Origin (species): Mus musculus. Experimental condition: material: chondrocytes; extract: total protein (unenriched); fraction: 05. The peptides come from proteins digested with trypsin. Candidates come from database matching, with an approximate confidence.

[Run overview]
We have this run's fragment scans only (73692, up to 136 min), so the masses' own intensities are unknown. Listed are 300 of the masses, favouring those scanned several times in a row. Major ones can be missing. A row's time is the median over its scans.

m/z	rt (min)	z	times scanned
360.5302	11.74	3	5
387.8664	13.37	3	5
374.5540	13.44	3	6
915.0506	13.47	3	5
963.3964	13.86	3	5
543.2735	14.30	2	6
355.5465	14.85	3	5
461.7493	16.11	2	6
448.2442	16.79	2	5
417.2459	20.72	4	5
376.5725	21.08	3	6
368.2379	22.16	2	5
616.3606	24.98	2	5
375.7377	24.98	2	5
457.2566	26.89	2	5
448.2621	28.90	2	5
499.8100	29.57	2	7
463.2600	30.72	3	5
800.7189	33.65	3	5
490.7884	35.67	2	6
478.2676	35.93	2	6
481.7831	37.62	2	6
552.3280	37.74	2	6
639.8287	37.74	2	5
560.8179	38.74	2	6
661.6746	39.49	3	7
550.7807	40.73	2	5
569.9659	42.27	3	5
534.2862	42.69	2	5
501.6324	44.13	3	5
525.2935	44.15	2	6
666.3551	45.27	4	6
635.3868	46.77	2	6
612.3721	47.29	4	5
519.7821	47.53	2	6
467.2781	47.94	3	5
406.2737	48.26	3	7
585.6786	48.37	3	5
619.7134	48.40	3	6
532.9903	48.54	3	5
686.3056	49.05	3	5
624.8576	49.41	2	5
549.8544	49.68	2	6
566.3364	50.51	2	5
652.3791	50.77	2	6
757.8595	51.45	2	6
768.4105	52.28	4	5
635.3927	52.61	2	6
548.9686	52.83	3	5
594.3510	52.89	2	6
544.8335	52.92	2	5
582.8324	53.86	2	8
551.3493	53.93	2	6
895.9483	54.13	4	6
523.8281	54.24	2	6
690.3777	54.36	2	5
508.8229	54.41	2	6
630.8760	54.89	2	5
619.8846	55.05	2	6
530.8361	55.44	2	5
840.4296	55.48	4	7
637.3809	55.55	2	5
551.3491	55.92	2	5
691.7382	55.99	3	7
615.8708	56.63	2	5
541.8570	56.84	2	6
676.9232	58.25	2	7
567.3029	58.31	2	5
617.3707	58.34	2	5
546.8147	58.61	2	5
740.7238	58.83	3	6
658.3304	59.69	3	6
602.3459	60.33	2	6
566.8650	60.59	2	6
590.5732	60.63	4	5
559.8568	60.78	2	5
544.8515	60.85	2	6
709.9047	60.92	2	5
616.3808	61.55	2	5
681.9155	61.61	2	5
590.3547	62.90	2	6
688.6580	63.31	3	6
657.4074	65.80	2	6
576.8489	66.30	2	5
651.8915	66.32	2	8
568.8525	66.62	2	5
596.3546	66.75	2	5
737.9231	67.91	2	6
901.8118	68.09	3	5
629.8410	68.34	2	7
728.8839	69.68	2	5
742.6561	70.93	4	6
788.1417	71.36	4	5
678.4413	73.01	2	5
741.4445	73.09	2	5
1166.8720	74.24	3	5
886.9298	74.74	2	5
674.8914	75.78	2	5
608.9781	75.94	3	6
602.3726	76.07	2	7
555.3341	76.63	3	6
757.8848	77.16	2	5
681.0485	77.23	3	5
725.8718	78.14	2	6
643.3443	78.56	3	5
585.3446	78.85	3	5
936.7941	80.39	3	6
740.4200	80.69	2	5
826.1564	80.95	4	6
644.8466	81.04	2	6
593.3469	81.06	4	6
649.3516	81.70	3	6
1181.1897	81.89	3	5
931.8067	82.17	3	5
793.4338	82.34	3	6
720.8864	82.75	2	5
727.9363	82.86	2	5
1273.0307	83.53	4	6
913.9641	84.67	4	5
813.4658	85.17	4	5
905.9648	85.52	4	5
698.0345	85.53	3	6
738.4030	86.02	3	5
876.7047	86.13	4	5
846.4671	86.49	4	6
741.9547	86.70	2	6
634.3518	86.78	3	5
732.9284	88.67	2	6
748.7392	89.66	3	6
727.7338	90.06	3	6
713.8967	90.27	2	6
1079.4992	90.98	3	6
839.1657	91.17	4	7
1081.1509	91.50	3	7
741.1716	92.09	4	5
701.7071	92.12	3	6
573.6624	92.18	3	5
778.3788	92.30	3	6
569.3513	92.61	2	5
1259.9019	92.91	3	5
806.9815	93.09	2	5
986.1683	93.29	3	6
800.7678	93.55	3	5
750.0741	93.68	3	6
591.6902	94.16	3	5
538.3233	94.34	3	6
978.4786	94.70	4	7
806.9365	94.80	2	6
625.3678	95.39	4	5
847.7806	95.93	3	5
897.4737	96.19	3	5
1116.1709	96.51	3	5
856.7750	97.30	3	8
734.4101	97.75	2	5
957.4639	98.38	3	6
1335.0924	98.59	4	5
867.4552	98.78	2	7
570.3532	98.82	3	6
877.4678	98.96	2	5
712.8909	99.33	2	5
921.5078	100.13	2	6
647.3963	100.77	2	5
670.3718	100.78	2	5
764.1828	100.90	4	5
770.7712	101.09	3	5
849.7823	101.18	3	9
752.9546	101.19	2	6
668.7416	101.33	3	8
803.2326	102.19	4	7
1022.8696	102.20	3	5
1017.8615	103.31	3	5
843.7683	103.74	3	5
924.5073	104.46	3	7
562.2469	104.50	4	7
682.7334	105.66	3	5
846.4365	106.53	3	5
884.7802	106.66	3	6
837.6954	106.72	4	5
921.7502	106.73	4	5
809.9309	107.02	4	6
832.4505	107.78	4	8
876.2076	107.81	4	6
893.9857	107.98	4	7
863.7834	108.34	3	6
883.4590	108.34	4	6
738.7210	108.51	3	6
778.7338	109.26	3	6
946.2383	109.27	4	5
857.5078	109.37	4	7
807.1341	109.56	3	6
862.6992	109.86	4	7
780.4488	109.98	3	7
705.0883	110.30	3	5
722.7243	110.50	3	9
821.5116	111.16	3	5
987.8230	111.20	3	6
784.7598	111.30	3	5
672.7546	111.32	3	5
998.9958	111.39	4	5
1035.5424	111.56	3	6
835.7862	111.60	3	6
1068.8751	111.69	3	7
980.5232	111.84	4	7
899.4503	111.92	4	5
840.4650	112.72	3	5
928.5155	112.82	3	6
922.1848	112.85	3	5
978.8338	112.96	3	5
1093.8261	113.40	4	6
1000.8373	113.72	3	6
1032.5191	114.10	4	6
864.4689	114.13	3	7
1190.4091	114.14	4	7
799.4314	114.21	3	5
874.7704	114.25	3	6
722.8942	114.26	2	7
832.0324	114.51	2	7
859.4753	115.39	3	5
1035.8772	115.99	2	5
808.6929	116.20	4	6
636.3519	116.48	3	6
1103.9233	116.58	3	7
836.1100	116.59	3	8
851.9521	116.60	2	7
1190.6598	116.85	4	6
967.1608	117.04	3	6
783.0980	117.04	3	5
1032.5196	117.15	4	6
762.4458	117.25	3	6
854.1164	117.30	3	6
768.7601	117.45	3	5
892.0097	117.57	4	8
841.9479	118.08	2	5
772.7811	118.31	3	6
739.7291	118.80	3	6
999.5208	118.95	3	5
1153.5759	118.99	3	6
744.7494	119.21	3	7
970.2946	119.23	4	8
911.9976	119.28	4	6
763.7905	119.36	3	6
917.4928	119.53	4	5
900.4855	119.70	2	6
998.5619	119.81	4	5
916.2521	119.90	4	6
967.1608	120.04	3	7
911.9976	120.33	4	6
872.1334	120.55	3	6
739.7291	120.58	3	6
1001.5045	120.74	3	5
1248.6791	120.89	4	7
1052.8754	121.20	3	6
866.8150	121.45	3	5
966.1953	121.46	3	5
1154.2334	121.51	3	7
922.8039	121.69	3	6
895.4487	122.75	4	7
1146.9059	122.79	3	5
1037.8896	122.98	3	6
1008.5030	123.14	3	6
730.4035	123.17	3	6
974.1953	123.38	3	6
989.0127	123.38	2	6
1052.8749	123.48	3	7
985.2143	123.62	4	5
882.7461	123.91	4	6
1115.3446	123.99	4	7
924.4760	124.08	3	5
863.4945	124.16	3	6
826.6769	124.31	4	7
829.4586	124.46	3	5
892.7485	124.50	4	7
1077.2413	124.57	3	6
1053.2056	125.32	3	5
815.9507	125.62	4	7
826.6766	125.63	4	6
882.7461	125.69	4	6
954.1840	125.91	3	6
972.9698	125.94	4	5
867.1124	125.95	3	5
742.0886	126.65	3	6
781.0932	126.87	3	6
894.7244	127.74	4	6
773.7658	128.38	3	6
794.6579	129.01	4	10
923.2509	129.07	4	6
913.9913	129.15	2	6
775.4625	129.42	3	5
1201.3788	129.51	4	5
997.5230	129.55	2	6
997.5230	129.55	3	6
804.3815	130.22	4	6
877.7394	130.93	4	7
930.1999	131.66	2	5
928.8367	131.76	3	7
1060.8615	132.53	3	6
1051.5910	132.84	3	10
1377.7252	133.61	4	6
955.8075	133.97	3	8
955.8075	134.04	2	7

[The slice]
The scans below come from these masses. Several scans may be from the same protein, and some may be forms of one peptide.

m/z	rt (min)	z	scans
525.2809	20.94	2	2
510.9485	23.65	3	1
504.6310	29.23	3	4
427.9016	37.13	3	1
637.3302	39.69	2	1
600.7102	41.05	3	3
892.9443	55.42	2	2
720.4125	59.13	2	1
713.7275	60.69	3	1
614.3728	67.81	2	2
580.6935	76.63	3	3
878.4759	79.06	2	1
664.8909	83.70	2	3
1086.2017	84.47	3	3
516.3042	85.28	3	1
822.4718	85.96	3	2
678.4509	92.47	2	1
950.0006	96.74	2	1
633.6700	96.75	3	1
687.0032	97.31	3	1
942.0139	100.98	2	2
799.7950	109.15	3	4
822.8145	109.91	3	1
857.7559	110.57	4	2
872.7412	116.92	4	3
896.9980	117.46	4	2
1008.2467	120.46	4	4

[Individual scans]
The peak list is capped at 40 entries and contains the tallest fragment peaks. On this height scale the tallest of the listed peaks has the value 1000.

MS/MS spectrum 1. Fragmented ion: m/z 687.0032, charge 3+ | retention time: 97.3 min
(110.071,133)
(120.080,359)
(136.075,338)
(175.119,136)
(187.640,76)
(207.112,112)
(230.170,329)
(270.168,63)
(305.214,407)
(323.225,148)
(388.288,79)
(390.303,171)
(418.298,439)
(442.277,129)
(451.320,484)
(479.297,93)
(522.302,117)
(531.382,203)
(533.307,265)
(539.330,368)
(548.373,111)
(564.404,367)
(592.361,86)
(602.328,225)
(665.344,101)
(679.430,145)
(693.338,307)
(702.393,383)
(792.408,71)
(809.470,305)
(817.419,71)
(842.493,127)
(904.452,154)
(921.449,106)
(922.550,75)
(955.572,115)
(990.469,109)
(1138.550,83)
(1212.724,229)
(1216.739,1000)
Top hit: [TMTpro]-PMC[Carbamidomethyl]VESFSDYPPLGR
Estimated confidence: confident, 99%
Also possible: none found
Peaks accounted for: 175.119 (y1 +R), 442.277 (y4 +PLG), 539.330 (y5 +P), 270.168 (y5 2+), 702.393 (y6 +Y), 817.419 (y7 +D), 904.452 (y8 +S), 1138.550 (y10 +SF), 533.307 (b2 +[TMTpro]-PM), 693.338 (b3 +C[Carbamidomethyl]), 792.408 (b4 +V), 921.449 (b5 +E), 522.302 (y5-NH3), 990.469 (b6-H2O), 665.344 (a3), 120.080 (immonium F), 136.075 (immonium Y), 305.214 (whole tag)

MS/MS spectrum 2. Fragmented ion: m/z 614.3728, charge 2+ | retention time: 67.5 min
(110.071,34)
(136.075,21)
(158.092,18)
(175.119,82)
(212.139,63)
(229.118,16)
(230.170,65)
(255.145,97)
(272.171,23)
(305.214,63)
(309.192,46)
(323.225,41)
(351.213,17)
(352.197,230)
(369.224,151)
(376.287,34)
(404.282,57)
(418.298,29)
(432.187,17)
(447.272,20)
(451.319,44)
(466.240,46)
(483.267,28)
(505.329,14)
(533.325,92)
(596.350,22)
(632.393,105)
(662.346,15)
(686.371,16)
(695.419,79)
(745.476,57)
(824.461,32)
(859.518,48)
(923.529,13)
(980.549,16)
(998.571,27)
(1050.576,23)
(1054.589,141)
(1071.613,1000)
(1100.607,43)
Top hit: [TMTpro]-VEVLNPPR
Estimated confidence: confident, 99%
Also possible: none found
Peaks accounted for: 175.119 (y1 +R), 272.171 (y2 +P), 369.224 (y3 +P), 483.267 (y4 +N), 596.350 (y5 +L), 695.419 (y6 +V), 824.461 (y7 +E), 404.282 (b1 +[TMTpro]-V), 533.325 (b2 +E), 632.393 (b3 +V), 745.476 (b4 +L), 859.518 (b5 +N), 158.092 (y1-NH3), 255.145 (y2-NH3), 351.213 (y3-H2O), 352.197 (y3-NH3), 466.240 (y4-NH3), 376.287 (a1), 505.329 (a2), 229.118 (int. EV), 305.214 (whole tag)

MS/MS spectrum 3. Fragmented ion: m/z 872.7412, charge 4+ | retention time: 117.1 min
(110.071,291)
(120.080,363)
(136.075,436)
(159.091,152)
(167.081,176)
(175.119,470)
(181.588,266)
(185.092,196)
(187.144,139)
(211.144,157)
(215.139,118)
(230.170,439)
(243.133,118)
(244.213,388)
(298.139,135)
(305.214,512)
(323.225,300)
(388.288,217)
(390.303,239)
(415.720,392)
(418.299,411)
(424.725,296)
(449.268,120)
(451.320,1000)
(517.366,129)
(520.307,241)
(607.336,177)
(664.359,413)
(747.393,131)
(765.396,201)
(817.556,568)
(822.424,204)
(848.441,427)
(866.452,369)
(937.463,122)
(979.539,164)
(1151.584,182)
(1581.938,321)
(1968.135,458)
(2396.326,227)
Top hit: [TMTpro]-GSASGTTLLEALDC[Carbamidomethyl]ILPPTRPTDK[TMTpro]PLR
Estimated confidence: fairly confident, 90%
Also possible: none found
Peaks accounted for: 175.119 (y1 +R), 817.556 (y4 +K[TMTpro]PL), 1581.938 (y11), 1968.135 (y14 +C[Carbamidomethyl]IL), 2396.326 (y18), 449.268 (b2 +[TMTpro]-GS), 520.307 (b3 +A), 607.336 (b4 +S), 664.359 (b5 +G), 866.452 (b7 +TT), 979.539 (b8 +L), 747.393 (b6-H2O), 848.441 (b7-H2O), 305.214 (whole tag)

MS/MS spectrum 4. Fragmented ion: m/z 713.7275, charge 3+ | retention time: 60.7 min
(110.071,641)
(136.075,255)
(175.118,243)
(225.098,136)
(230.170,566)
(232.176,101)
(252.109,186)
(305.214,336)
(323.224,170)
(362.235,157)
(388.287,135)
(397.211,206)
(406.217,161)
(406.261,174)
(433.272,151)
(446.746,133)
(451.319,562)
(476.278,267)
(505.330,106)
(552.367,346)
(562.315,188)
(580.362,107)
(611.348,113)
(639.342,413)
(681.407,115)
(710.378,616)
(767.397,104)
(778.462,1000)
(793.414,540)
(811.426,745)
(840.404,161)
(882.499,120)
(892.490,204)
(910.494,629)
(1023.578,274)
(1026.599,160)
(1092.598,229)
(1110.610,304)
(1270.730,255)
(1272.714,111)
Top hit: [TMTpro]-GNYATVISHNPETK[TMTpro]
Estimated confidence: confident, 99%
Also possible: none found
Peaks accounted for: 451.319 (y1 +K[TMTpro]), 552.367 (y2 +T), 681.407 (y3 +E), 778.462 (y4 +P), 362.235 (b1 +[TMTpro]-G), 476.278 (b2 +N), 639.342 (b3 +Y), 710.378 (b4 +A), 811.426 (b5 +T), 910.494 (b6 +V), 1023.578 (b7 +I), 1110.610 (b8 +S), 793.414 (b5-H2O), 1092.598 (b8-H2O), 611.348 (a3), 882.499 (a6), 225.098 (int. SH), 252.109 (int. HN), 110.071 (immonium H), 136.075 (immonium Y), 305.214 (whole tag)

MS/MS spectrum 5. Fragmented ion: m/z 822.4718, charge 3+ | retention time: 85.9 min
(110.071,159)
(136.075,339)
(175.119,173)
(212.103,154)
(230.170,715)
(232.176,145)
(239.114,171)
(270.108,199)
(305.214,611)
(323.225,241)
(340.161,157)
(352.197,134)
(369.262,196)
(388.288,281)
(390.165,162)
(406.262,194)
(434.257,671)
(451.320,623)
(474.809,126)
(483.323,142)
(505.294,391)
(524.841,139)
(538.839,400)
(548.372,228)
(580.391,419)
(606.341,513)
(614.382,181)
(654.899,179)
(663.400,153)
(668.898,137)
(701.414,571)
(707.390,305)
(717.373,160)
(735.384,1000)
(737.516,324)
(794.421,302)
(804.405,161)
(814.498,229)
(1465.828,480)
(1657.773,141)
Top hit: [TMTpro]-K[TMTpro]PNQPYEWISYK[TMTpro]
Estimated confidence: confident, 99%
Also possible: none found
Peaks accounted for: 451.320 (y1 +K[TMTpro]), 614.382 (y2 +Y), 701.414 (y3 +S), 814.498 (y4 +I), 737.516 (b1 +[TMTpro]-K[TMTpro]), 369.262 (b1 2+), 474.809 (b3 2+ +PN), 538.839 (b4 2+ +Q), 668.898 (b6 2+ +PY), 1465.828 (b7 +E), 340.161 (int. PNQ), 390.165 (int. PYE), 136.075 (immonium Y), 305.214 (whole tag)

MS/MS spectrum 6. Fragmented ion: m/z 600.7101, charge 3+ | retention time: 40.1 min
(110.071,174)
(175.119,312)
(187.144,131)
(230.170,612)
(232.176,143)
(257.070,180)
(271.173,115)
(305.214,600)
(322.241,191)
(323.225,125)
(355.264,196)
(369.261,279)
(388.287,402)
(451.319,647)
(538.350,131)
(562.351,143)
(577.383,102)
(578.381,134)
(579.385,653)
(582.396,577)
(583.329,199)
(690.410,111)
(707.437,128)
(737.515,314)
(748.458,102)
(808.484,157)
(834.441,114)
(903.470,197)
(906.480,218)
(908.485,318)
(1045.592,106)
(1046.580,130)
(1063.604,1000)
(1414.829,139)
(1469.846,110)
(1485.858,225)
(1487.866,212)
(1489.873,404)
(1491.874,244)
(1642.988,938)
Top hit: [TMTpro]-K[TMTpro]PSATQQK[TMTpro]
Estimated confidence: confident, 99%
Also possible: none found
Peaks accounted for: 451.319 (y1 +K[TMTpro]), 707.437 (y3 +QQ), 808.484 (y4 +T), 1063.604 (y7 +PSA), 737.515 (b1 +[TMTpro]-K[TMTpro]), 369.261 (b1 2+), 562.351 (y2-NH3), 690.410 (y3-NH3), 1045.592 (y7-H2O), 1046.580 (y7-NH3), 305.214 (whole tag)

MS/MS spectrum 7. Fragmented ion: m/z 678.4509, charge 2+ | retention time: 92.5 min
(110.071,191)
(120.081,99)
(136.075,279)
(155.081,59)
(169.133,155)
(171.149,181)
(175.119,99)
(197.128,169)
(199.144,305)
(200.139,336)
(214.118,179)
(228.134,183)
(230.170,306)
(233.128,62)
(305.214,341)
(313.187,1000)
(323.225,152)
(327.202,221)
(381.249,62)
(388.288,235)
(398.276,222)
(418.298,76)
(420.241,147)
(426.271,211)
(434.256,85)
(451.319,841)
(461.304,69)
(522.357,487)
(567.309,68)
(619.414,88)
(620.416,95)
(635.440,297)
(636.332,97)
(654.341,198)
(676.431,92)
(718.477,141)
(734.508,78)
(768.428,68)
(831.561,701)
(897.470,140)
Top hit: VVNIVPVIAK[TMTpro]
Estimated confidence: confident, 99%
Also possible: none found
Peaks accounted for: 451.319 (y1 +K[TMTpro]), 522.357 (y2 +A), 635.440 (y3 +I), 734.508 (y4 +V), 831.561 (y5 +P), 199.144 (b2 +VV), 313.187 (b3 +N), 426.271 (b4 +I), 171.149 (a2), 398.276 (a4), 169.133 (int. VP-CO), 197.128 (int. VP), 200.139 (int. NI-CO), 214.118 (int. VN), 228.134 (int. NI), 327.202 (int. VNI), 381.249 (int. PVIA), 305.214 (whole tag)

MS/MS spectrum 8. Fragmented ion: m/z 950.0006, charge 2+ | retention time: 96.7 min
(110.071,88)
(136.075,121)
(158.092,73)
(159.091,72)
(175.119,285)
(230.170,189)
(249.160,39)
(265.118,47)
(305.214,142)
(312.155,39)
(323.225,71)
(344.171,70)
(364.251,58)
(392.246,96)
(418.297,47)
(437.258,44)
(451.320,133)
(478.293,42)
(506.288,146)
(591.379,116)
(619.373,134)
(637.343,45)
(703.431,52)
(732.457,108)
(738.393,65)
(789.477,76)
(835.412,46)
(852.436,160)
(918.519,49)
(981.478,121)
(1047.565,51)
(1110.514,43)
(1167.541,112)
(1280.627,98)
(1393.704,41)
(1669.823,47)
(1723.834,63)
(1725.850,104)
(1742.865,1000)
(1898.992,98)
Top hit: [TMTpro]-SNILGEENTYLWR
Estimated confidence: confident, 99%
Also possible: none found
Peaks accounted for: 175.119 (y1 +R), 637.343 (y4 +YLW), 738.393 (y5 +T), 852.436 (y6 +N), 981.478 (y7 +E), 1110.514 (y8 +E), 1167.541 (y9 +G), 1280.627 (y10 +L), 1393.704 (y11 +I), 392.246 (b1 +[TMTpro]-S), 506.288 (b2 +N), 619.373 (b3 +I), 732.457 (b4 +L), 789.477 (b5 +G), 918.519 (b6 +E), 1047.565 (b7 +E), 158.092 (y1-NH3), 344.171 (y2-NH3), 835.412 (y6-NH3), 364.251 (a1), 478.293 (a2), 591.379 (a3), 1898.992 (precursor), 265.118 (int. TY), 136.075 (immonium Y), 159.091 (immonium W), 305.214 (whole tag)

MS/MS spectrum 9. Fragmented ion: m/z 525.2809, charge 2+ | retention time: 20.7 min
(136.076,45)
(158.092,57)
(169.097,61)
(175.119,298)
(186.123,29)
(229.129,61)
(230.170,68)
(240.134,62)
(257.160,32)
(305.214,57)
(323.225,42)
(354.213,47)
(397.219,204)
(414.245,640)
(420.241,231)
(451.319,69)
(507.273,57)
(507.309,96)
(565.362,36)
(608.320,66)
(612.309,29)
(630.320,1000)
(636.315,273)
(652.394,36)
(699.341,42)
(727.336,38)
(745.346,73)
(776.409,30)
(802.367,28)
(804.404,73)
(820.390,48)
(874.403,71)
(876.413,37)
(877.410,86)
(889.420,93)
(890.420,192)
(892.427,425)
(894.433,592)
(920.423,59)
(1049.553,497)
Top hit: [TMTpro]-N[Deamidated]SEPAAR
Estimated confidence: confident, 98%
Also possible: none found
Peaks accounted for: 175.119 (y1 +R), 414.245 (y4 +PAA), 630.320 (y6 +SE), 420.241 (b1 +[TMTpro]-N[Deamidated]), 507.273 (b2 +S), 636.315 (b3 +E), 804.404 (b5 +PA), 158.092 (y1-NH3), 229.129 (y2-NH3), 397.219 (y4-NH3), 612.309 (y6-H2O), 608.320 (a3), 776.409 (a5), 1049.553 (precursor), 169.097 (int. PA), 240.134 (int. PAA), 305.214 (whole tag)

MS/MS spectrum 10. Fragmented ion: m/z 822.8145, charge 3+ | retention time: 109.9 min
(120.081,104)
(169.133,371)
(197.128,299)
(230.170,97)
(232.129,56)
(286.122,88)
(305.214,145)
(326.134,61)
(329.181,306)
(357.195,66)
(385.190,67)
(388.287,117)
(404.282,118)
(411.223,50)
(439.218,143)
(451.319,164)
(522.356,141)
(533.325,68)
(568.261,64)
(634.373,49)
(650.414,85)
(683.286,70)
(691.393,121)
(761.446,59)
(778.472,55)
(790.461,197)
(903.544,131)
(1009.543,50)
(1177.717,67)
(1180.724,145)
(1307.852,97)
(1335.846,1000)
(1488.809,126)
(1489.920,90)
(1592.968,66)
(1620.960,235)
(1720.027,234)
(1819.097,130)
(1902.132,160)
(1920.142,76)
Top hit: [TMTpro]-VETGVLK[TMTpro]PGMVVTFAPVN
Estimated confidence: confident, 99%
Also possible: none found
Peaks accounted for: 232.129 (y2 +VN), 329.181 (y3 +P), 404.282 (b1 +[TMTpro]-V), 533.325 (b2 +E), 634.373 (b3 +T), 691.393 (b4 +G), 790.461 (b5 +V), 903.544 (b6 +L), 1335.846 (b7 +K[TMTpro]), 1489.920 (b9 +PG), 1620.960 (b10 +M), 1720.027 (b11 +V), 1819.097 (b12 +V), 1920.142 (b13 +T), 1902.132 (b13-H2O), 1307.852 (a7), 1592.968 (a10), 169.133 (int. PV-CO), 197.128 (int. PV), 286.122 (int. PGM), 385.190 (int. PGMV), 120.081 (immonium F), 305.214 (whole tag)

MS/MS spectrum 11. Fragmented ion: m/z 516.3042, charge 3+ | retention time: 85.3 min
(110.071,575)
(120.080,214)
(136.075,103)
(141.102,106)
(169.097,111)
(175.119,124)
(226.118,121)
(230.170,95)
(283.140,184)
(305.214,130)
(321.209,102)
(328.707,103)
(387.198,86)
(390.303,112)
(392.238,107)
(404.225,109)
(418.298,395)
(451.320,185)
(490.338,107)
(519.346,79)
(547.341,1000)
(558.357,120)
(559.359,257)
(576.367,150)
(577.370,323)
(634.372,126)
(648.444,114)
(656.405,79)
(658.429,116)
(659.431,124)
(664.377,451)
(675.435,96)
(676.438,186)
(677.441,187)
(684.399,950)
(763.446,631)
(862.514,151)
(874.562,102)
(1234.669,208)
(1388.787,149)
Top hit: [TMTpro]-LEHVVFLTGAR at M+1
Estimated confidence: fairly confident, 90%
Also possible: none found
Peaks accounted for: 175.119 (y1 +R), 404.225 (y4 +TGA), 664.377 (y6 +FL), 763.446 (y7 +V), 862.514 (y8 +V), 418.298 (b1 +[TMTpro]-L), 547.341 (b2 +E), 684.399 (b3 +H), 392.238 (b4 2+ +V), 387.198 (y4-NH3), 390.303 (a1), 519.346 (a2), 656.405 (a3), 110.071 (immonium H), 120.080 (immonium F), 305.214 (whole tag)

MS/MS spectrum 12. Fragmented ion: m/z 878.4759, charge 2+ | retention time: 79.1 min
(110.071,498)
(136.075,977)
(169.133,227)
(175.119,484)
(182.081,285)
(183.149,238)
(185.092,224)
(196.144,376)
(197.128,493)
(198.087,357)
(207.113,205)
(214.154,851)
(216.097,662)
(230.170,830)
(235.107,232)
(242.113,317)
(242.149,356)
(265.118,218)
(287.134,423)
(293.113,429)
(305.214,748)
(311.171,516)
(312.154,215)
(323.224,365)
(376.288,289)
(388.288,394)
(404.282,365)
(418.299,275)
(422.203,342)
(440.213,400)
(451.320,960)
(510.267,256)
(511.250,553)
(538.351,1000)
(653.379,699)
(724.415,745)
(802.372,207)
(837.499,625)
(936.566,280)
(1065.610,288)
Top hit: QISQAYEVLADSK[TMTpro]
Estimated confidence: confident, 99%
Also possible: none found
Peaks accounted for: 451.320 (y1 +K[TMTpro]), 538.351 (y2 +S), 653.379 (y3 +D), 724.415 (y4 +A), 837.499 (y5 +L), 936.566 (y6 +V), 1065.610 (y7 +E), 242.149 (b2 +QI), 311.171 (b3-H2O), 312.154 (b3-NH3), 440.213 (b4-NH3), 510.267 (b5-H2O), 511.250 (b5-NH3), 802.372 (b7-H2O), 214.154 (a2), 198.087 (int. SQ-H2O), 207.113 (int. AY-CO), 216.097 (int. SQ), 235.107 (int. AY), 265.118 (int. YE-CO), 287.134 (int. SQA), 293.113 (int. YE), 136.075 (immonium Y), 305.214 (whole tag)

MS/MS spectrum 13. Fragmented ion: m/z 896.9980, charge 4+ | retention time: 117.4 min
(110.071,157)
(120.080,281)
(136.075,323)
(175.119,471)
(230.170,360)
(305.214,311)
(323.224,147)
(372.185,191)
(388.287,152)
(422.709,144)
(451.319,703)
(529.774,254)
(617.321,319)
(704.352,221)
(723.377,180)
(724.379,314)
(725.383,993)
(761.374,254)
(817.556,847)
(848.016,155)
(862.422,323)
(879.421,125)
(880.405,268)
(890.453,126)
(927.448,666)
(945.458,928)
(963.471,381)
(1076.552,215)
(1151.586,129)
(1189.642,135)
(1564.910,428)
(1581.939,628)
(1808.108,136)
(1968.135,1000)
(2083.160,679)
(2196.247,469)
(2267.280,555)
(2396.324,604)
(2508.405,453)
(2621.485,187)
Top hit: [TMTpro]-D[Dehydrated]GSASGTTLLEALDC[Carbamidomethyl]ILPPTRPTDK[TMTpro]PLR
Estimated confidence: tentative, 40%
Also possible: [TMTpro]-DGS[Dehydrated]ASGTTLLEALDC[Carbamidomethyl]ILPPTRPTDK[TMTpro]PLR (doubtful, 30%); [TMTpro]-DGSAS[Dehydrated]GTTLLEALDC[Carbamidomethyl]ILPPTRPTDK[TMTpro]PLR (doubtful, 10%)
Localization is not certain.
Peaks accounted for, taking the likeliest candidate: 175.119 (y1 +R), 817.556 (y4 +K[TMTpro]PL), 1581.939 (y11), 848.016 (y12 2+ +L), 1808.108 (y13 +I), 1968.135 (y14 +C[Carbamidomethyl]), 2083.160 (y15 +D), 2196.247 (y16 +L), 2267.280 (y17 +A), 2396.324 (y18 +E), 617.321 (b4), 704.352 (b5 +S), 761.374 (b6 +G), 862.422 (b7 +T), 963.471 (b8 +T), 1076.552 (b9 +L), 1189.642 (b10 +L), 1564.910 (y11-NH3), 945.458 (b8-H2O), 305.214 (whole tag)

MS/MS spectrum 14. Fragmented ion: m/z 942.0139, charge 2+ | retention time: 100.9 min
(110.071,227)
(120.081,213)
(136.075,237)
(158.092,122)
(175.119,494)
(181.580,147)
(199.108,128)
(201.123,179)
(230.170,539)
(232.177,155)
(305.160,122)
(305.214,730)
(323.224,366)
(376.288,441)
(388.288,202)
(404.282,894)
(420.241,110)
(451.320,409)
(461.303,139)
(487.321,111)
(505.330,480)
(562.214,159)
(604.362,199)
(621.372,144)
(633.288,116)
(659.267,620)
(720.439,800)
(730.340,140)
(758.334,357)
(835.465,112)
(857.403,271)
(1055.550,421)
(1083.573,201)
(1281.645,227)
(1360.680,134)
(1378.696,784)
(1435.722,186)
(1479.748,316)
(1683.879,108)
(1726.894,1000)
Top hit: [TMTpro]-VTPPEGYDVVTVFR
Estimated confidence: confident, 99%
Also possible: none found
Peaks accounted for: 175.119 (y1 +R), 621.372 (y5), 720.439 (y6 +V), 835.465 (y7 +D), 1055.550 (y9 +GY), 1281.645 (y11 +PE), 1378.696 (y12 +P), 1479.748 (y13 +T), 404.282 (b1 +[TMTpro]-V), 505.330 (b2 +T), 158.092 (y1-NH3), 305.160 (y2-NH3), 1360.680 (y12-H2O), 487.321 (b2-H2O), 376.288 (a1), 199.108 (int. TP), 201.123 (int. VT), 562.214 (int. PEGYD), 659.267 (int. PPEGYD), 120.081 (immonium F), 136.075 (immonium Y), 305.214 (whole tag)

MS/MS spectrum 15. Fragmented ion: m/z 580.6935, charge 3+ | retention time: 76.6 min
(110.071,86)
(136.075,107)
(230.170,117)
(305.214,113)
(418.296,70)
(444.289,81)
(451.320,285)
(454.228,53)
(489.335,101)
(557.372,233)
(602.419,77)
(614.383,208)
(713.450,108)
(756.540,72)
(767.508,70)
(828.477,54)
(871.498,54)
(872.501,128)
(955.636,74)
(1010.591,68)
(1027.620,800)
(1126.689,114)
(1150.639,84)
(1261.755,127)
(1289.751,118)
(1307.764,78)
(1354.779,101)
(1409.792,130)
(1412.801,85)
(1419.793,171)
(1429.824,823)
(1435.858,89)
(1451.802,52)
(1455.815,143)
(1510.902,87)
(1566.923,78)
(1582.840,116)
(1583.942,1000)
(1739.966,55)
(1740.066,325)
Top hit: [TMTpro]-RLPLQDVYK[TMTpro]
Estimated confidence: confident, 99%
Also possible: none found
Peaks accounted for: 451.320 (y1 +K[TMTpro]), 614.383 (y2 +Y), 713.450 (y3 +V), 828.477 (y4 +D), 1027.620 (b6), 1126.689 (b7 +V), 1289.751 (b8 +Y), 1261.755 (y8-H2O), 557.372 (b2-NH3), 767.508 (b4-NH3), 1010.591 (b6-NH3), 1740.066 (precursor), 454.228 (int. PLQD), 136.075 (immonium Y), 305.214 (whole tag)

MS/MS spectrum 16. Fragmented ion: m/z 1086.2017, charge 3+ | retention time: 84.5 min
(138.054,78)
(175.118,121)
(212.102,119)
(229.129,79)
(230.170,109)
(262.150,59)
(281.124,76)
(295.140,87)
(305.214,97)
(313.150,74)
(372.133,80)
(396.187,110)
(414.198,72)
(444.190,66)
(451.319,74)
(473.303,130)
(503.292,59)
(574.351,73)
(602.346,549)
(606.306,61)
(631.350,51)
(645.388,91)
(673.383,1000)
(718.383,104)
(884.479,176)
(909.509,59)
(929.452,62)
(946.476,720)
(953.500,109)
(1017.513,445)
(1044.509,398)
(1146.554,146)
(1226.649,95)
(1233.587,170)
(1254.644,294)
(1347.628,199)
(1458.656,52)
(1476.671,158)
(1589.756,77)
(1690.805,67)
Top hit: [TMTpro]-PAEAPNC[Carbamidomethyl]PLPSQTLENSEAPMSQLQSR
Estimated confidence: confident, 99%
Also possible: none found
Peaks accounted for: 175.118 (y1 +R), 262.150 (y2 +S), 503.292 (y4 +LQ), 631.350 (y5 +Q), 718.383 (y6 +S), 946.476 (y8 +PM), 1017.513 (y9 +A), 1146.554 (y10 +E), 1233.587 (y11 +S), 1347.628 (y12 +N), 1476.671 (y13 +E), 1589.756 (y14 +L), 1690.805 (y15 +T), 473.303 (b2 +[TMTpro]-PA), 602.346 (b3 +E), 673.383 (b4 +A), 884.479 (b6 +PN), 1044.509 (b7 +C[Carbamidomethyl]), 1254.644 (b9 +PL), 929.452 (y8-NH3), 1458.656 (y13-H2O), 574.351 (a3), 645.388 (a4), 1226.649 (a9), 212.102 (int. PN), 295.140 (int. PSQ-H2O), 313.150 (int. PSQ), 372.133 (int. PNC[Carbamidomethyl]), 414.198 (int. PSQT), 444.190 (int. PMSQ), 305.214 (whole tag)

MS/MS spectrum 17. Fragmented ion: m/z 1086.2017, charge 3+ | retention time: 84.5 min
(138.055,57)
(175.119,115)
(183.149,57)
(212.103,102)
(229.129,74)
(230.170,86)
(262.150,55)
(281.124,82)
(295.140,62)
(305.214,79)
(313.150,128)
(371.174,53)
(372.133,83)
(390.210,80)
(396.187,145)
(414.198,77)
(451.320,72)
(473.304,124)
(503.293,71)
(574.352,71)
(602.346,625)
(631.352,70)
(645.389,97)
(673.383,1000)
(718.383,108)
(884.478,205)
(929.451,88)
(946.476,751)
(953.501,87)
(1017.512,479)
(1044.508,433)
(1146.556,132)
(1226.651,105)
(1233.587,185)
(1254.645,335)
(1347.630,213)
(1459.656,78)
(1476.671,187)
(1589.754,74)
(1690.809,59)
The same precursor as scan 16 and at about the same time. Shared peaks include that scan's y8, y9, y10, y11, y12, y13, y14 and y15.
Top hit: [TMTpro]-PAEAPNC[Carbamidomethyl]PLPSQTLENSEAPMSQLQSR
Estimated confidence: confident, 99%
Also possible: none found
Peaks accounted for: 175.119 (y1 +R), 262.150 (y2 +S), 390.210 (y3 +Q), 503.293 (y4 +L), 631.352 (y5 +Q), 718.383 (y6 +S), 946.476 (y8 +PM), 1017.512 (y9 +A), 1146.556 (y10 +E), 1233.587 (y11 +S), 1347.630 (y12 +N), 1476.671 (y13 +E), 1589.754 (y14 +L), 1690.809 (y15 +T), 473.304 (b2 +[TMTpro]-PA), 602.346 (b3 +E), 673.383 (b4 +A), 884.478 (b6 +PN), 1044.508 (b7 +C[Carbamidomethyl]), 1254.645 (b9 +PL), 929.451 (y8-NH3), 1459.656 (y13-NH3), 574.352 (a3), 645.389 (a4), 1226.651 (a9), 212.103 (int. PN), 295.140 (int. PSQ-H2O), 313.150 (int. PSQ), 371.174 (int. C[Carbamidomethyl]PL), 372.133 (int. PNC[Carbamidomethyl]), 414.198 (int. PSQT), 305.214 (whole tag)

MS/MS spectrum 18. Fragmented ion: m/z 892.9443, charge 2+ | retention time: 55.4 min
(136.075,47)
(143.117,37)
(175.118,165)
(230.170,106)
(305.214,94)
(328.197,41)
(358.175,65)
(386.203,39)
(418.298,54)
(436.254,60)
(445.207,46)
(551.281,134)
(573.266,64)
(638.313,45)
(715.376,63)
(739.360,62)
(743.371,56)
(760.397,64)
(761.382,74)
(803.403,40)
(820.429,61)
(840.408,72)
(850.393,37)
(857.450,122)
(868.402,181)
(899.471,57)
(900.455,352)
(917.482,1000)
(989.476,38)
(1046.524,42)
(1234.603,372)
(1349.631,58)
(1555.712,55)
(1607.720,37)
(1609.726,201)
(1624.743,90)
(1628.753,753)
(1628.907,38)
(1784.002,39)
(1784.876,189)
Top hit: [TMTpro]-MDSTEPPYSQK[Acetyl]R
Estimated confidence: fairly confident, 90%
Also possible: none found
Peaks accounted for: 175.118 (y1 +R), 820.429 (y6), 917.482 (y7 +P), 1046.524 (y8 +E), 1234.603 (y10 +ST), 1349.631 (y11 +D), 436.254 (b1 +[TMTpro]-M), 551.281 (b2 +D), 638.313 (b3 +S), 739.360 (b4 +T), 868.402 (b5 +E), 328.197 (y2-NH3), 803.403 (y6-NH3), 899.471 (y7-H2O), 900.455 (y7-NH3), 850.393 (b5-H2O), 840.408 (a5), 1784.876 (precursor), 358.175 (int. PPY), 386.203 (int. SQK[Acetyl]), 445.207 (int. PPYS), 573.266 (int. PPYSQ), 743.371 (int. PPYSQK[Acetyl]), 136.075 (immonium Y), 143.117 (immonium K(ac)), 305.214 (whole tag)

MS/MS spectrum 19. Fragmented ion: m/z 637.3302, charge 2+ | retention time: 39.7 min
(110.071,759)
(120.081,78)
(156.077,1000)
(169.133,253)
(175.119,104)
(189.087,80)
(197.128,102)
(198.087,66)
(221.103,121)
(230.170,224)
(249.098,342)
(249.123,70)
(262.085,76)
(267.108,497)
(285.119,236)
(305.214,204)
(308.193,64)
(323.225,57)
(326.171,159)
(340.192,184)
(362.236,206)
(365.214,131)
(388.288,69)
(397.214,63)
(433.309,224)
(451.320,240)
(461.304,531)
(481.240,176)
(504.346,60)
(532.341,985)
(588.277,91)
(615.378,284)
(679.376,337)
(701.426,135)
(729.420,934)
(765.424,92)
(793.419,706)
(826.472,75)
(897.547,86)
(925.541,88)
Top hit: [TMTpro]-GVAM[Oxidation]NPVEH
Estimated confidence: confident, 99%
Also possible: none found
Peaks accounted for: 156.077 (y1 +H), 285.119 (y2 +E), 481.240 (y4 +PV), 362.236 (b1 +[TMTpro]-G), 461.304 (b2 +V), 532.341 (b3 +A), 679.376 (b4 +M[Oxidation]), 793.419 (b5 +N), 267.108 (y2-H2O), 615.378 (b4-CH4SO), 729.420 (b5-CH4SO), 826.472 (b6-CH4SO), 925.541 (b7-CH4SO), 433.309 (a2), 504.346 (a3), 765.424 (a5), 169.133 (int. PV-CO), 197.128 (int. PV), 262.085 (int. M[Oxidation]N), 326.171 (int. PVE), 110.071 (immonium H), 305.214 (whole tag)

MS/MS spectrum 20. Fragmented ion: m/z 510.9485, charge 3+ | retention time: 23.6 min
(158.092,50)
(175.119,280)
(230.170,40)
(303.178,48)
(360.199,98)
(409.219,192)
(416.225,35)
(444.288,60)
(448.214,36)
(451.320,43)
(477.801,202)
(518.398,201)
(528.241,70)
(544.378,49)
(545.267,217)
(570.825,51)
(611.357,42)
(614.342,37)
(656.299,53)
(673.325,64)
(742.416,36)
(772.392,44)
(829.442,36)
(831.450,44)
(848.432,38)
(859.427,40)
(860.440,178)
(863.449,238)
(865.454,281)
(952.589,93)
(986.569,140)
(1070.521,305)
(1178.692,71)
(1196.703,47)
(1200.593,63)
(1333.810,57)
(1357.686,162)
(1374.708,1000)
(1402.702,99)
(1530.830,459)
Top hit: [TMTpro]-RPNSVQPGSER
Estimated confidence: confident, 99%
Also possible: none found
Peaks accounted for: 175.119 (y1 +R), 448.214 (y4 +GSE), 545.267 (y5 +P), 673.325 (y6 +Q), 772.392 (y7 +V), 859.427 (y8 +S), 1070.521 (y10 +PN), 986.569 (b6), 570.825 (b8 2+ +PG), 614.342 (b9 2+ +S), 158.092 (y1-NH3), 528.241 (y5-NH3), 656.299 (y6-NH3), 742.416 (b4-NH3), 1530.830 (precursor)

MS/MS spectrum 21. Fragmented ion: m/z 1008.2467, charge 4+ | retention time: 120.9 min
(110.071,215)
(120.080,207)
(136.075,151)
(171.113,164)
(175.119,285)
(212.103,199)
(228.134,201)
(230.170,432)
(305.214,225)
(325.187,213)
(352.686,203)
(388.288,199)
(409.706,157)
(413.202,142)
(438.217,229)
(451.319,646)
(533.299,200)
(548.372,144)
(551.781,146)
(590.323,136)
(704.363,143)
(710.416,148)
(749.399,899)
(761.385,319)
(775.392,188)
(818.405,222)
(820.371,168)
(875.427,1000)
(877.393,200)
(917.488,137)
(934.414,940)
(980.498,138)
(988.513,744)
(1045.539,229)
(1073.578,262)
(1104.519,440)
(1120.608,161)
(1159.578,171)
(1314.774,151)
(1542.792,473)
Top hit: [TMTpro]-GGEQAIK[TMTpro]EGGAGGGFGSPMDIFDMFFGGGGRMQR
Estimated confidence: tentative, 60%
Also possible: none found
Peaks accounted for: 175.119 (y1 +R), 590.323 (y4 +RMQ), 704.363 (y6 +GG), 352.686 (y6 2+), 761.385 (y7 +G), 818.405 (y8 +G), 409.706 (y8 2+), 120.080 (immonium F), 305.214 (whole tag)

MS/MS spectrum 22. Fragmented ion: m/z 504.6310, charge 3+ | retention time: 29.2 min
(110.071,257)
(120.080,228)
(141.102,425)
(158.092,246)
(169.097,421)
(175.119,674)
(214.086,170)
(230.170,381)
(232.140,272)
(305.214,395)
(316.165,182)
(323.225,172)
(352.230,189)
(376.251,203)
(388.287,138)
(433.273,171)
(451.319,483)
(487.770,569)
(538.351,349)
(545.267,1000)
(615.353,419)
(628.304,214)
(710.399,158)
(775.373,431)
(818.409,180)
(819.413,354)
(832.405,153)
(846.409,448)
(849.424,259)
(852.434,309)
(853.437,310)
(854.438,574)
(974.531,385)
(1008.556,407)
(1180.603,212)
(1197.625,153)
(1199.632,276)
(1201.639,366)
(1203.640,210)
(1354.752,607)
Top hit: [TMTpro]-RGNVAGDSK[TMTpro]
Estimated confidence: fairly confident, 90%
Also possible: none found
Peaks accounted for: 451.319 (y1 +K[TMTpro]), 538.351 (y2 +S), 710.399 (y4 +GD), 974.531 (b7), 487.770 (b7 2+), 615.353 (b3-NH3), 305.214 (whole tag)

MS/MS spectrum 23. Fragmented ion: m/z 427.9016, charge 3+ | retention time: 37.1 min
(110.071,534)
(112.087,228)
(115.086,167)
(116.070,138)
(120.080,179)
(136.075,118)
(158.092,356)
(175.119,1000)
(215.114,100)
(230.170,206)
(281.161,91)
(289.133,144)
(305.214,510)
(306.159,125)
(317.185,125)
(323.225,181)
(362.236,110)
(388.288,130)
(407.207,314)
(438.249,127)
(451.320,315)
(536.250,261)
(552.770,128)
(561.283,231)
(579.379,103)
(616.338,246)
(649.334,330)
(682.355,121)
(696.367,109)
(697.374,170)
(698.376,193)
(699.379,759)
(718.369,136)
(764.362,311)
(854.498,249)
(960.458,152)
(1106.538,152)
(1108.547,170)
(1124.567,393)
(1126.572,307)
Top hit: [TMTpro]-GRDLETMR
Estimated confidence: confident, 99%
Also possible: none found
Peaks accounted for: 175.119 (y1 +R), 306.159 (y2 +M), 407.207 (y3 +T), 536.250 (y4 +E), 649.334 (y5 +L), 764.362 (y6 +D), 362.236 (b1 +[TMTpro]-G), 317.185 (b3 2+ +RD), 438.249 (b5 2+ +LE), 158.092 (y1-NH3), 289.133 (y2-NH3), 616.338 (b3-NH3), 112.087 (immonium R-NH3), 305.214 (whole tag)

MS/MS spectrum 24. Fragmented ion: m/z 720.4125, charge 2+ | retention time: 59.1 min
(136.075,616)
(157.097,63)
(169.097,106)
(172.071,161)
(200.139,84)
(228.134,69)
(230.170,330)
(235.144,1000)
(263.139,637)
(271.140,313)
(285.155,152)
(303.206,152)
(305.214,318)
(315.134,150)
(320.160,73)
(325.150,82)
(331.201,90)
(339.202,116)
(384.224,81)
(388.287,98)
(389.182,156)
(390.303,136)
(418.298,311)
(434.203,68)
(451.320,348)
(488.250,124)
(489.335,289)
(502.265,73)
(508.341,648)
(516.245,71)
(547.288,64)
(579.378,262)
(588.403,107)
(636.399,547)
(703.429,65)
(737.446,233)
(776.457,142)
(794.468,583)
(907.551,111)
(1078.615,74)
Top hit: VYVGNLGTGAGK[TMTpro]
Estimated confidence: confident, 99%
Also possible: none found
Peaks accounted for: 451.320 (y1 +K[TMTpro]), 508.341 (y2 +G), 579.378 (y3 +A), 636.399 (y4 +G), 737.446 (y5 +T), 794.468 (y6 +G), 907.551 (y7 +L), 1078.615 (y9 +GN), 263.139 (b2 +VY), 776.457 (y6-H2O), 516.245 (b5-NH3), 235.144 (a2), 157.097 (int. VG), 172.071 (int. GN), 200.139 (int. NL-CO), 228.134 (int. NL), 271.140 (int. VGN), 285.155 (int. GNL), 320.160 (int. YVG), 384.224 (int. VGNL), 434.203 (int. YVGN), 136.075 (immonium Y), 305.214 (whole tag)

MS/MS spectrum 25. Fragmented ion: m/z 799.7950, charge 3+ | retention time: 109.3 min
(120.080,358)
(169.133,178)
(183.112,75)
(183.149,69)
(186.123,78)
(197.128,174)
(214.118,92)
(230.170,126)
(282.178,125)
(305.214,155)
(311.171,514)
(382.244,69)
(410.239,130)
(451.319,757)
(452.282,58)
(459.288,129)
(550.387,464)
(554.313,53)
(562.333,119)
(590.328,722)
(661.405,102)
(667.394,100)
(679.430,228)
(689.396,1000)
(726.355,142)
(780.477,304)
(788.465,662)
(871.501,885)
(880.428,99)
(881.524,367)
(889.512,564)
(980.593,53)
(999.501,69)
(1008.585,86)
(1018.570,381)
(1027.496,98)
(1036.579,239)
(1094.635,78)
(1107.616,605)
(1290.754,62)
Top hit: [TMTpro]-PGMVVTFAPVNVTTEVK[TMTpro]
Estimated confidence: confident, 99%
Also possible: none found
Peaks accounted for: 451.319 (y1 +K[TMTpro]), 550.387 (y2 +V), 679.430 (y3 +E), 780.477 (y4 +T), 881.524 (y5 +T), 980.593 (y6 +V), 1094.635 (y7 +N), 1290.754 (y9 +PV), 459.288 (b2 +[TMTpro]-PG), 590.328 (b3 +M), 689.396 (b4 +V), 788.465 (b5 +V), 889.512 (b6 +T), 1036.579 (b7 +F), 1107.616 (b8 +A), 871.501 (b6-H2O), 1018.570 (b7-H2O), 562.333 (a3), 661.405 (a4), 1008.585 (a7), 169.133 (int. PV-CO), 186.123 (int. VN-CO), 197.128 (int. PV), 214.118 (int. VN), 311.171 (int. PVN), 410.239 (int. PVNV), 120.080 (immonium F), 305.214 (whole tag)

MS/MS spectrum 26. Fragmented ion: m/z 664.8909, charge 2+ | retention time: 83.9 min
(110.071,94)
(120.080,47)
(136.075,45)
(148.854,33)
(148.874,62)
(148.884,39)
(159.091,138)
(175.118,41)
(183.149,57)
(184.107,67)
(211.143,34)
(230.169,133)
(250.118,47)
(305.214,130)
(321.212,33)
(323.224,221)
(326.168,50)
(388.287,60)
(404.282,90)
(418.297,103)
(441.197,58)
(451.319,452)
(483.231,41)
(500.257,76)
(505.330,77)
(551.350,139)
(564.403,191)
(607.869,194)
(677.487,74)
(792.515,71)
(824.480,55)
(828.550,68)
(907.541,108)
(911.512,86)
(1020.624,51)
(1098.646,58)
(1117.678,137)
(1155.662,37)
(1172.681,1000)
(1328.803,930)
Top hit: NPPIDDLIK[TMTpro]
Estimated confidence: confident, 99%
Also possible: none found
Peaks accounted for: 451.319 (y1 +K[TMTpro]), 564.403 (y2 +I), 677.487 (y3 +L), 792.515 (y4 +D), 907.541 (y5 +D), 1020.624 (y6 +I), 1117.678 (y7 +P), 607.869 (y8 2+ +P), 184.107 (a2), 326.168 (int. PID), 441.197 (int. PIDD), 305.214 (whole tag)

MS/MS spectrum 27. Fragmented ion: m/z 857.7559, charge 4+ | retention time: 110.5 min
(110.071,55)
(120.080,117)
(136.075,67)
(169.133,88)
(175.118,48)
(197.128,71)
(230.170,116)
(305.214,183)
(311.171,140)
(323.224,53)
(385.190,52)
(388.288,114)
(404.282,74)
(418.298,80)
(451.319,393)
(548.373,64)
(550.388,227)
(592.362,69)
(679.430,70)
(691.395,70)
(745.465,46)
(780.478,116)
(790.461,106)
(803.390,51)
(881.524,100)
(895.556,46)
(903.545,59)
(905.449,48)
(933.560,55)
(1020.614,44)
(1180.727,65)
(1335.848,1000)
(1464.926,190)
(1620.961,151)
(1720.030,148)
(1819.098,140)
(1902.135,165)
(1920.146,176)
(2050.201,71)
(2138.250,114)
Relative to scan 10, this peptide measures about 961.57 Da heavier. Recurring here: that scan's b4, b5, b6, b7, b10, b11, b12 and b13.
Top hit: [TMTpro]-VETGVLK[TMTpro]PGMVVTFAPVNVTTEVK[TMTpro]
Estimated confidence: confident, 99%
Also possible: none found
Peaks accounted for: 451.319 (y1 +K[TMTpro]), 550.388 (y2 +V), 679.430 (y3 +E), 780.478 (y4 +T), 881.524 (y5 +T), 404.282 (b1 +[TMTpro]-V), 691.395 (b4 +ETG), 790.461 (b5 +V), 903.545 (b6 +L), 1335.848 (b7 +K[TMTpro]), 745.465 (b9 2+ +PG), 1620.961 (b10 +M), 1720.030 (b11 +V), 1819.098 (b12 +V), 1920.146 (b13 +T), 2138.250 (b15 +FA), 1902.135 (b13-H2O), 2050.201 (b14-NH3), 169.133 (int. PV-CO), 197.128 (int. PV), 311.171 (int. PVN), 385.190 (int. PGMV), 120.080 (immonium F), 305.214 (whole tag)

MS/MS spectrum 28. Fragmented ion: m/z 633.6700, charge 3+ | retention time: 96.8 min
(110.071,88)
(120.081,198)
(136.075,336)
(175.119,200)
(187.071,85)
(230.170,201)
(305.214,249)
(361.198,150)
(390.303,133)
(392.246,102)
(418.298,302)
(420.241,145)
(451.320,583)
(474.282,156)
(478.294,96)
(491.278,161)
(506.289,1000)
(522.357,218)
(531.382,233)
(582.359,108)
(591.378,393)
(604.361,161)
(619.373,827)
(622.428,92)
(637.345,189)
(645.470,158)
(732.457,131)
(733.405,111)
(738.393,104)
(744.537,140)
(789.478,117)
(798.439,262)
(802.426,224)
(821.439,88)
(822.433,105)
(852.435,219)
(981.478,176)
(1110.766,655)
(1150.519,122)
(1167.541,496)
The same neutral mass as scan 8, at another charge and at about the same time. Recurring here: that scan's b4, b5, y1, y4, y5, y6, y7 and y9.
Top hit: [TMTpro]-SNILGEENTYLWR
Estimated confidence: confident, 99%
Also possible: none found
Peaks accounted for: 175.119 (y1 +R), 361.198 (y2 +W), 474.282 (y3 +L), 637.345 (y4 +Y), 738.393 (y5 +T), 852.435 (y6 +N), 981.478 (y7 +E), 1167.541 (y9 +GE), 392.246 (b1 +[TMTpro]-S), 506.289 (b2 +N), 619.373 (b3 +I), 732.457 (b4 +L), 789.478 (b5 +G), 1150.519 (y9-NH3), 478.294 (a2), 591.378 (a3), 187.071 (int. GE), 136.075 (immonium Y), 305.214 (whole tag)

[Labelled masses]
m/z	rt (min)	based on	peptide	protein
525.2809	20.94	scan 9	[TMTpro]-N[Deamidated]SEPAAR	Septin9
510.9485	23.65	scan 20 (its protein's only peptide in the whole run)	[TMTpro]-RPNSVQPGSER	Chpf (rests on one peptide)
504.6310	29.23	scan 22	[TMTpro]-RGNVAGDSK[TMTpro]	Eef1a1
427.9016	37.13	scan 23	[TMTpro]-GRDLETMR	Kpna4
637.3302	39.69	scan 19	[TMTpro]-GVAM[Oxidation]NPVEH	Rpl8
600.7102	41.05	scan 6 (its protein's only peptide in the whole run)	[TMTpro]-K[TMTpro]PSATQQK[TMTpro]	Ube2e3 (rests on one peptide)
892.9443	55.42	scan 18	[TMTpro]-MDSTEPPYSQK[Acetyl]R	Eef1a1
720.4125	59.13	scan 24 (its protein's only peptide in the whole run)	VYVGNLGTGAGK[TMTpro]	Srsf7 (rests on one peptide)
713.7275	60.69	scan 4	[TMTpro]-GNYATVISHNPETK[TMTpro]	Rpl8
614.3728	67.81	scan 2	[TMTpro]-VEVLNPPR	Ublcp1
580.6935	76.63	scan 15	[TMTpro]-RLPLQDVYK[TMTpro]	Eef1a1 (or a close relative)
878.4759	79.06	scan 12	QISQAYEVLADSK[TMTpro]	Dnaja1
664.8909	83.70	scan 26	NPPIDDLIK[TMTpro]	Kpna4 (or a close relative)
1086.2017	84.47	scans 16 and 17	[TMTpro]-PAEAPNC[Carbamidomethyl]PLPSQTLENSEAPMSQLQSR	Septin9
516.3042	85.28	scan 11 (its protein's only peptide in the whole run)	[TMTpro]-LEHVVFLTGAR at M+1	Chpf (rests on one peptide)
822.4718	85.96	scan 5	[TMTpro]-K[TMTpro]PNQPYEWISYK[TMTpro]	Acsl1
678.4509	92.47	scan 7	VVNIVPVIAK[TMTpro]	Septin9
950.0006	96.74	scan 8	[TMTpro]-SNILGEENTYLWR	Slc25a3
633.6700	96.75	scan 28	[TMTpro]-SNILGEENTYLWR	Slc25a3
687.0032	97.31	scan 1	[TMTpro]-PMC[Carbamidomethyl]VESFSDYPPLGR	Eef1a1
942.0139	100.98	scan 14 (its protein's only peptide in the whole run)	[TMTpro]-VTPPEGYDVVTVFR	Pdlim1 (rests on one peptide)
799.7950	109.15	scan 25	[TMTpro]-PGMVVTFAPVNVTTEVK[TMTpro]	Eef1a1
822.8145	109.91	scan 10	[TMTpro]-VETGVLK[TMTpro]PGMVVTFAPVN	Eef1a1
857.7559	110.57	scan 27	[TMTpro]-VETGVLK[TMTpro]PGMVVTFAPVNVTTEVK[TMTpro]	Eef1a1
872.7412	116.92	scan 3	[TMTpro]-GSASGTTLLEALDC[Carbamidomethyl]ILPPTRPTDK[TMTpro]PLR	Eef1a1
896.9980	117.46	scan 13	[TMTpro]-D[Dehydrated]GSASGTTLLEALDC[Carbamidomethyl]ILPPTRPTDK[TMTpro]PLR (site uncertain)	Eef1a1
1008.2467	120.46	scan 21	[TMTpro]-GGEQAIK[TMTpro]EGGAGGGFGSPMDIFDMFFGGGGRMQR (uncertain)	Dnaja1, if the peptide is right

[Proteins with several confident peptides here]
- Scans 1, 3, 10, 13, 15, 18, 22, 25 and 27: 9 peptides of Elongation factor 1-alpha 1 (Eef1a1, P10126). These scans cover residues 155-166, 220-255, 267-290, 322-330 and 409-423 of its 462 residues. 1 of the peptides could also come from a close relative.
- Scans 4 and 19: 2 peptides of Large ribosomal subunit protein uL2 (Rpl8, P62918). These scans cover residues 131-144 and 201-209 of its 257 residues.
- Scans 7, 9, 16 and 17: 3 peptides of Septin-9 (Septin9, Q80UG5). These scans cover residues 70-76, 196-222 and 434-443 of its 583 residues.
- Scans 11 and 20: 2 peptides of Chondroitin sulfate synthase 2 (Chpf, Q6IQX7). These scans cover residues 61-71 and 145-155 of its 774 residues.
- Scans 23 and 26: 2 peptides of Importin subunit alpha-3 (Kpna4, O35343). These scans cover residues 19-26 and 104-112 of its 521 residues. 1 of the peptides could also come from a close relative.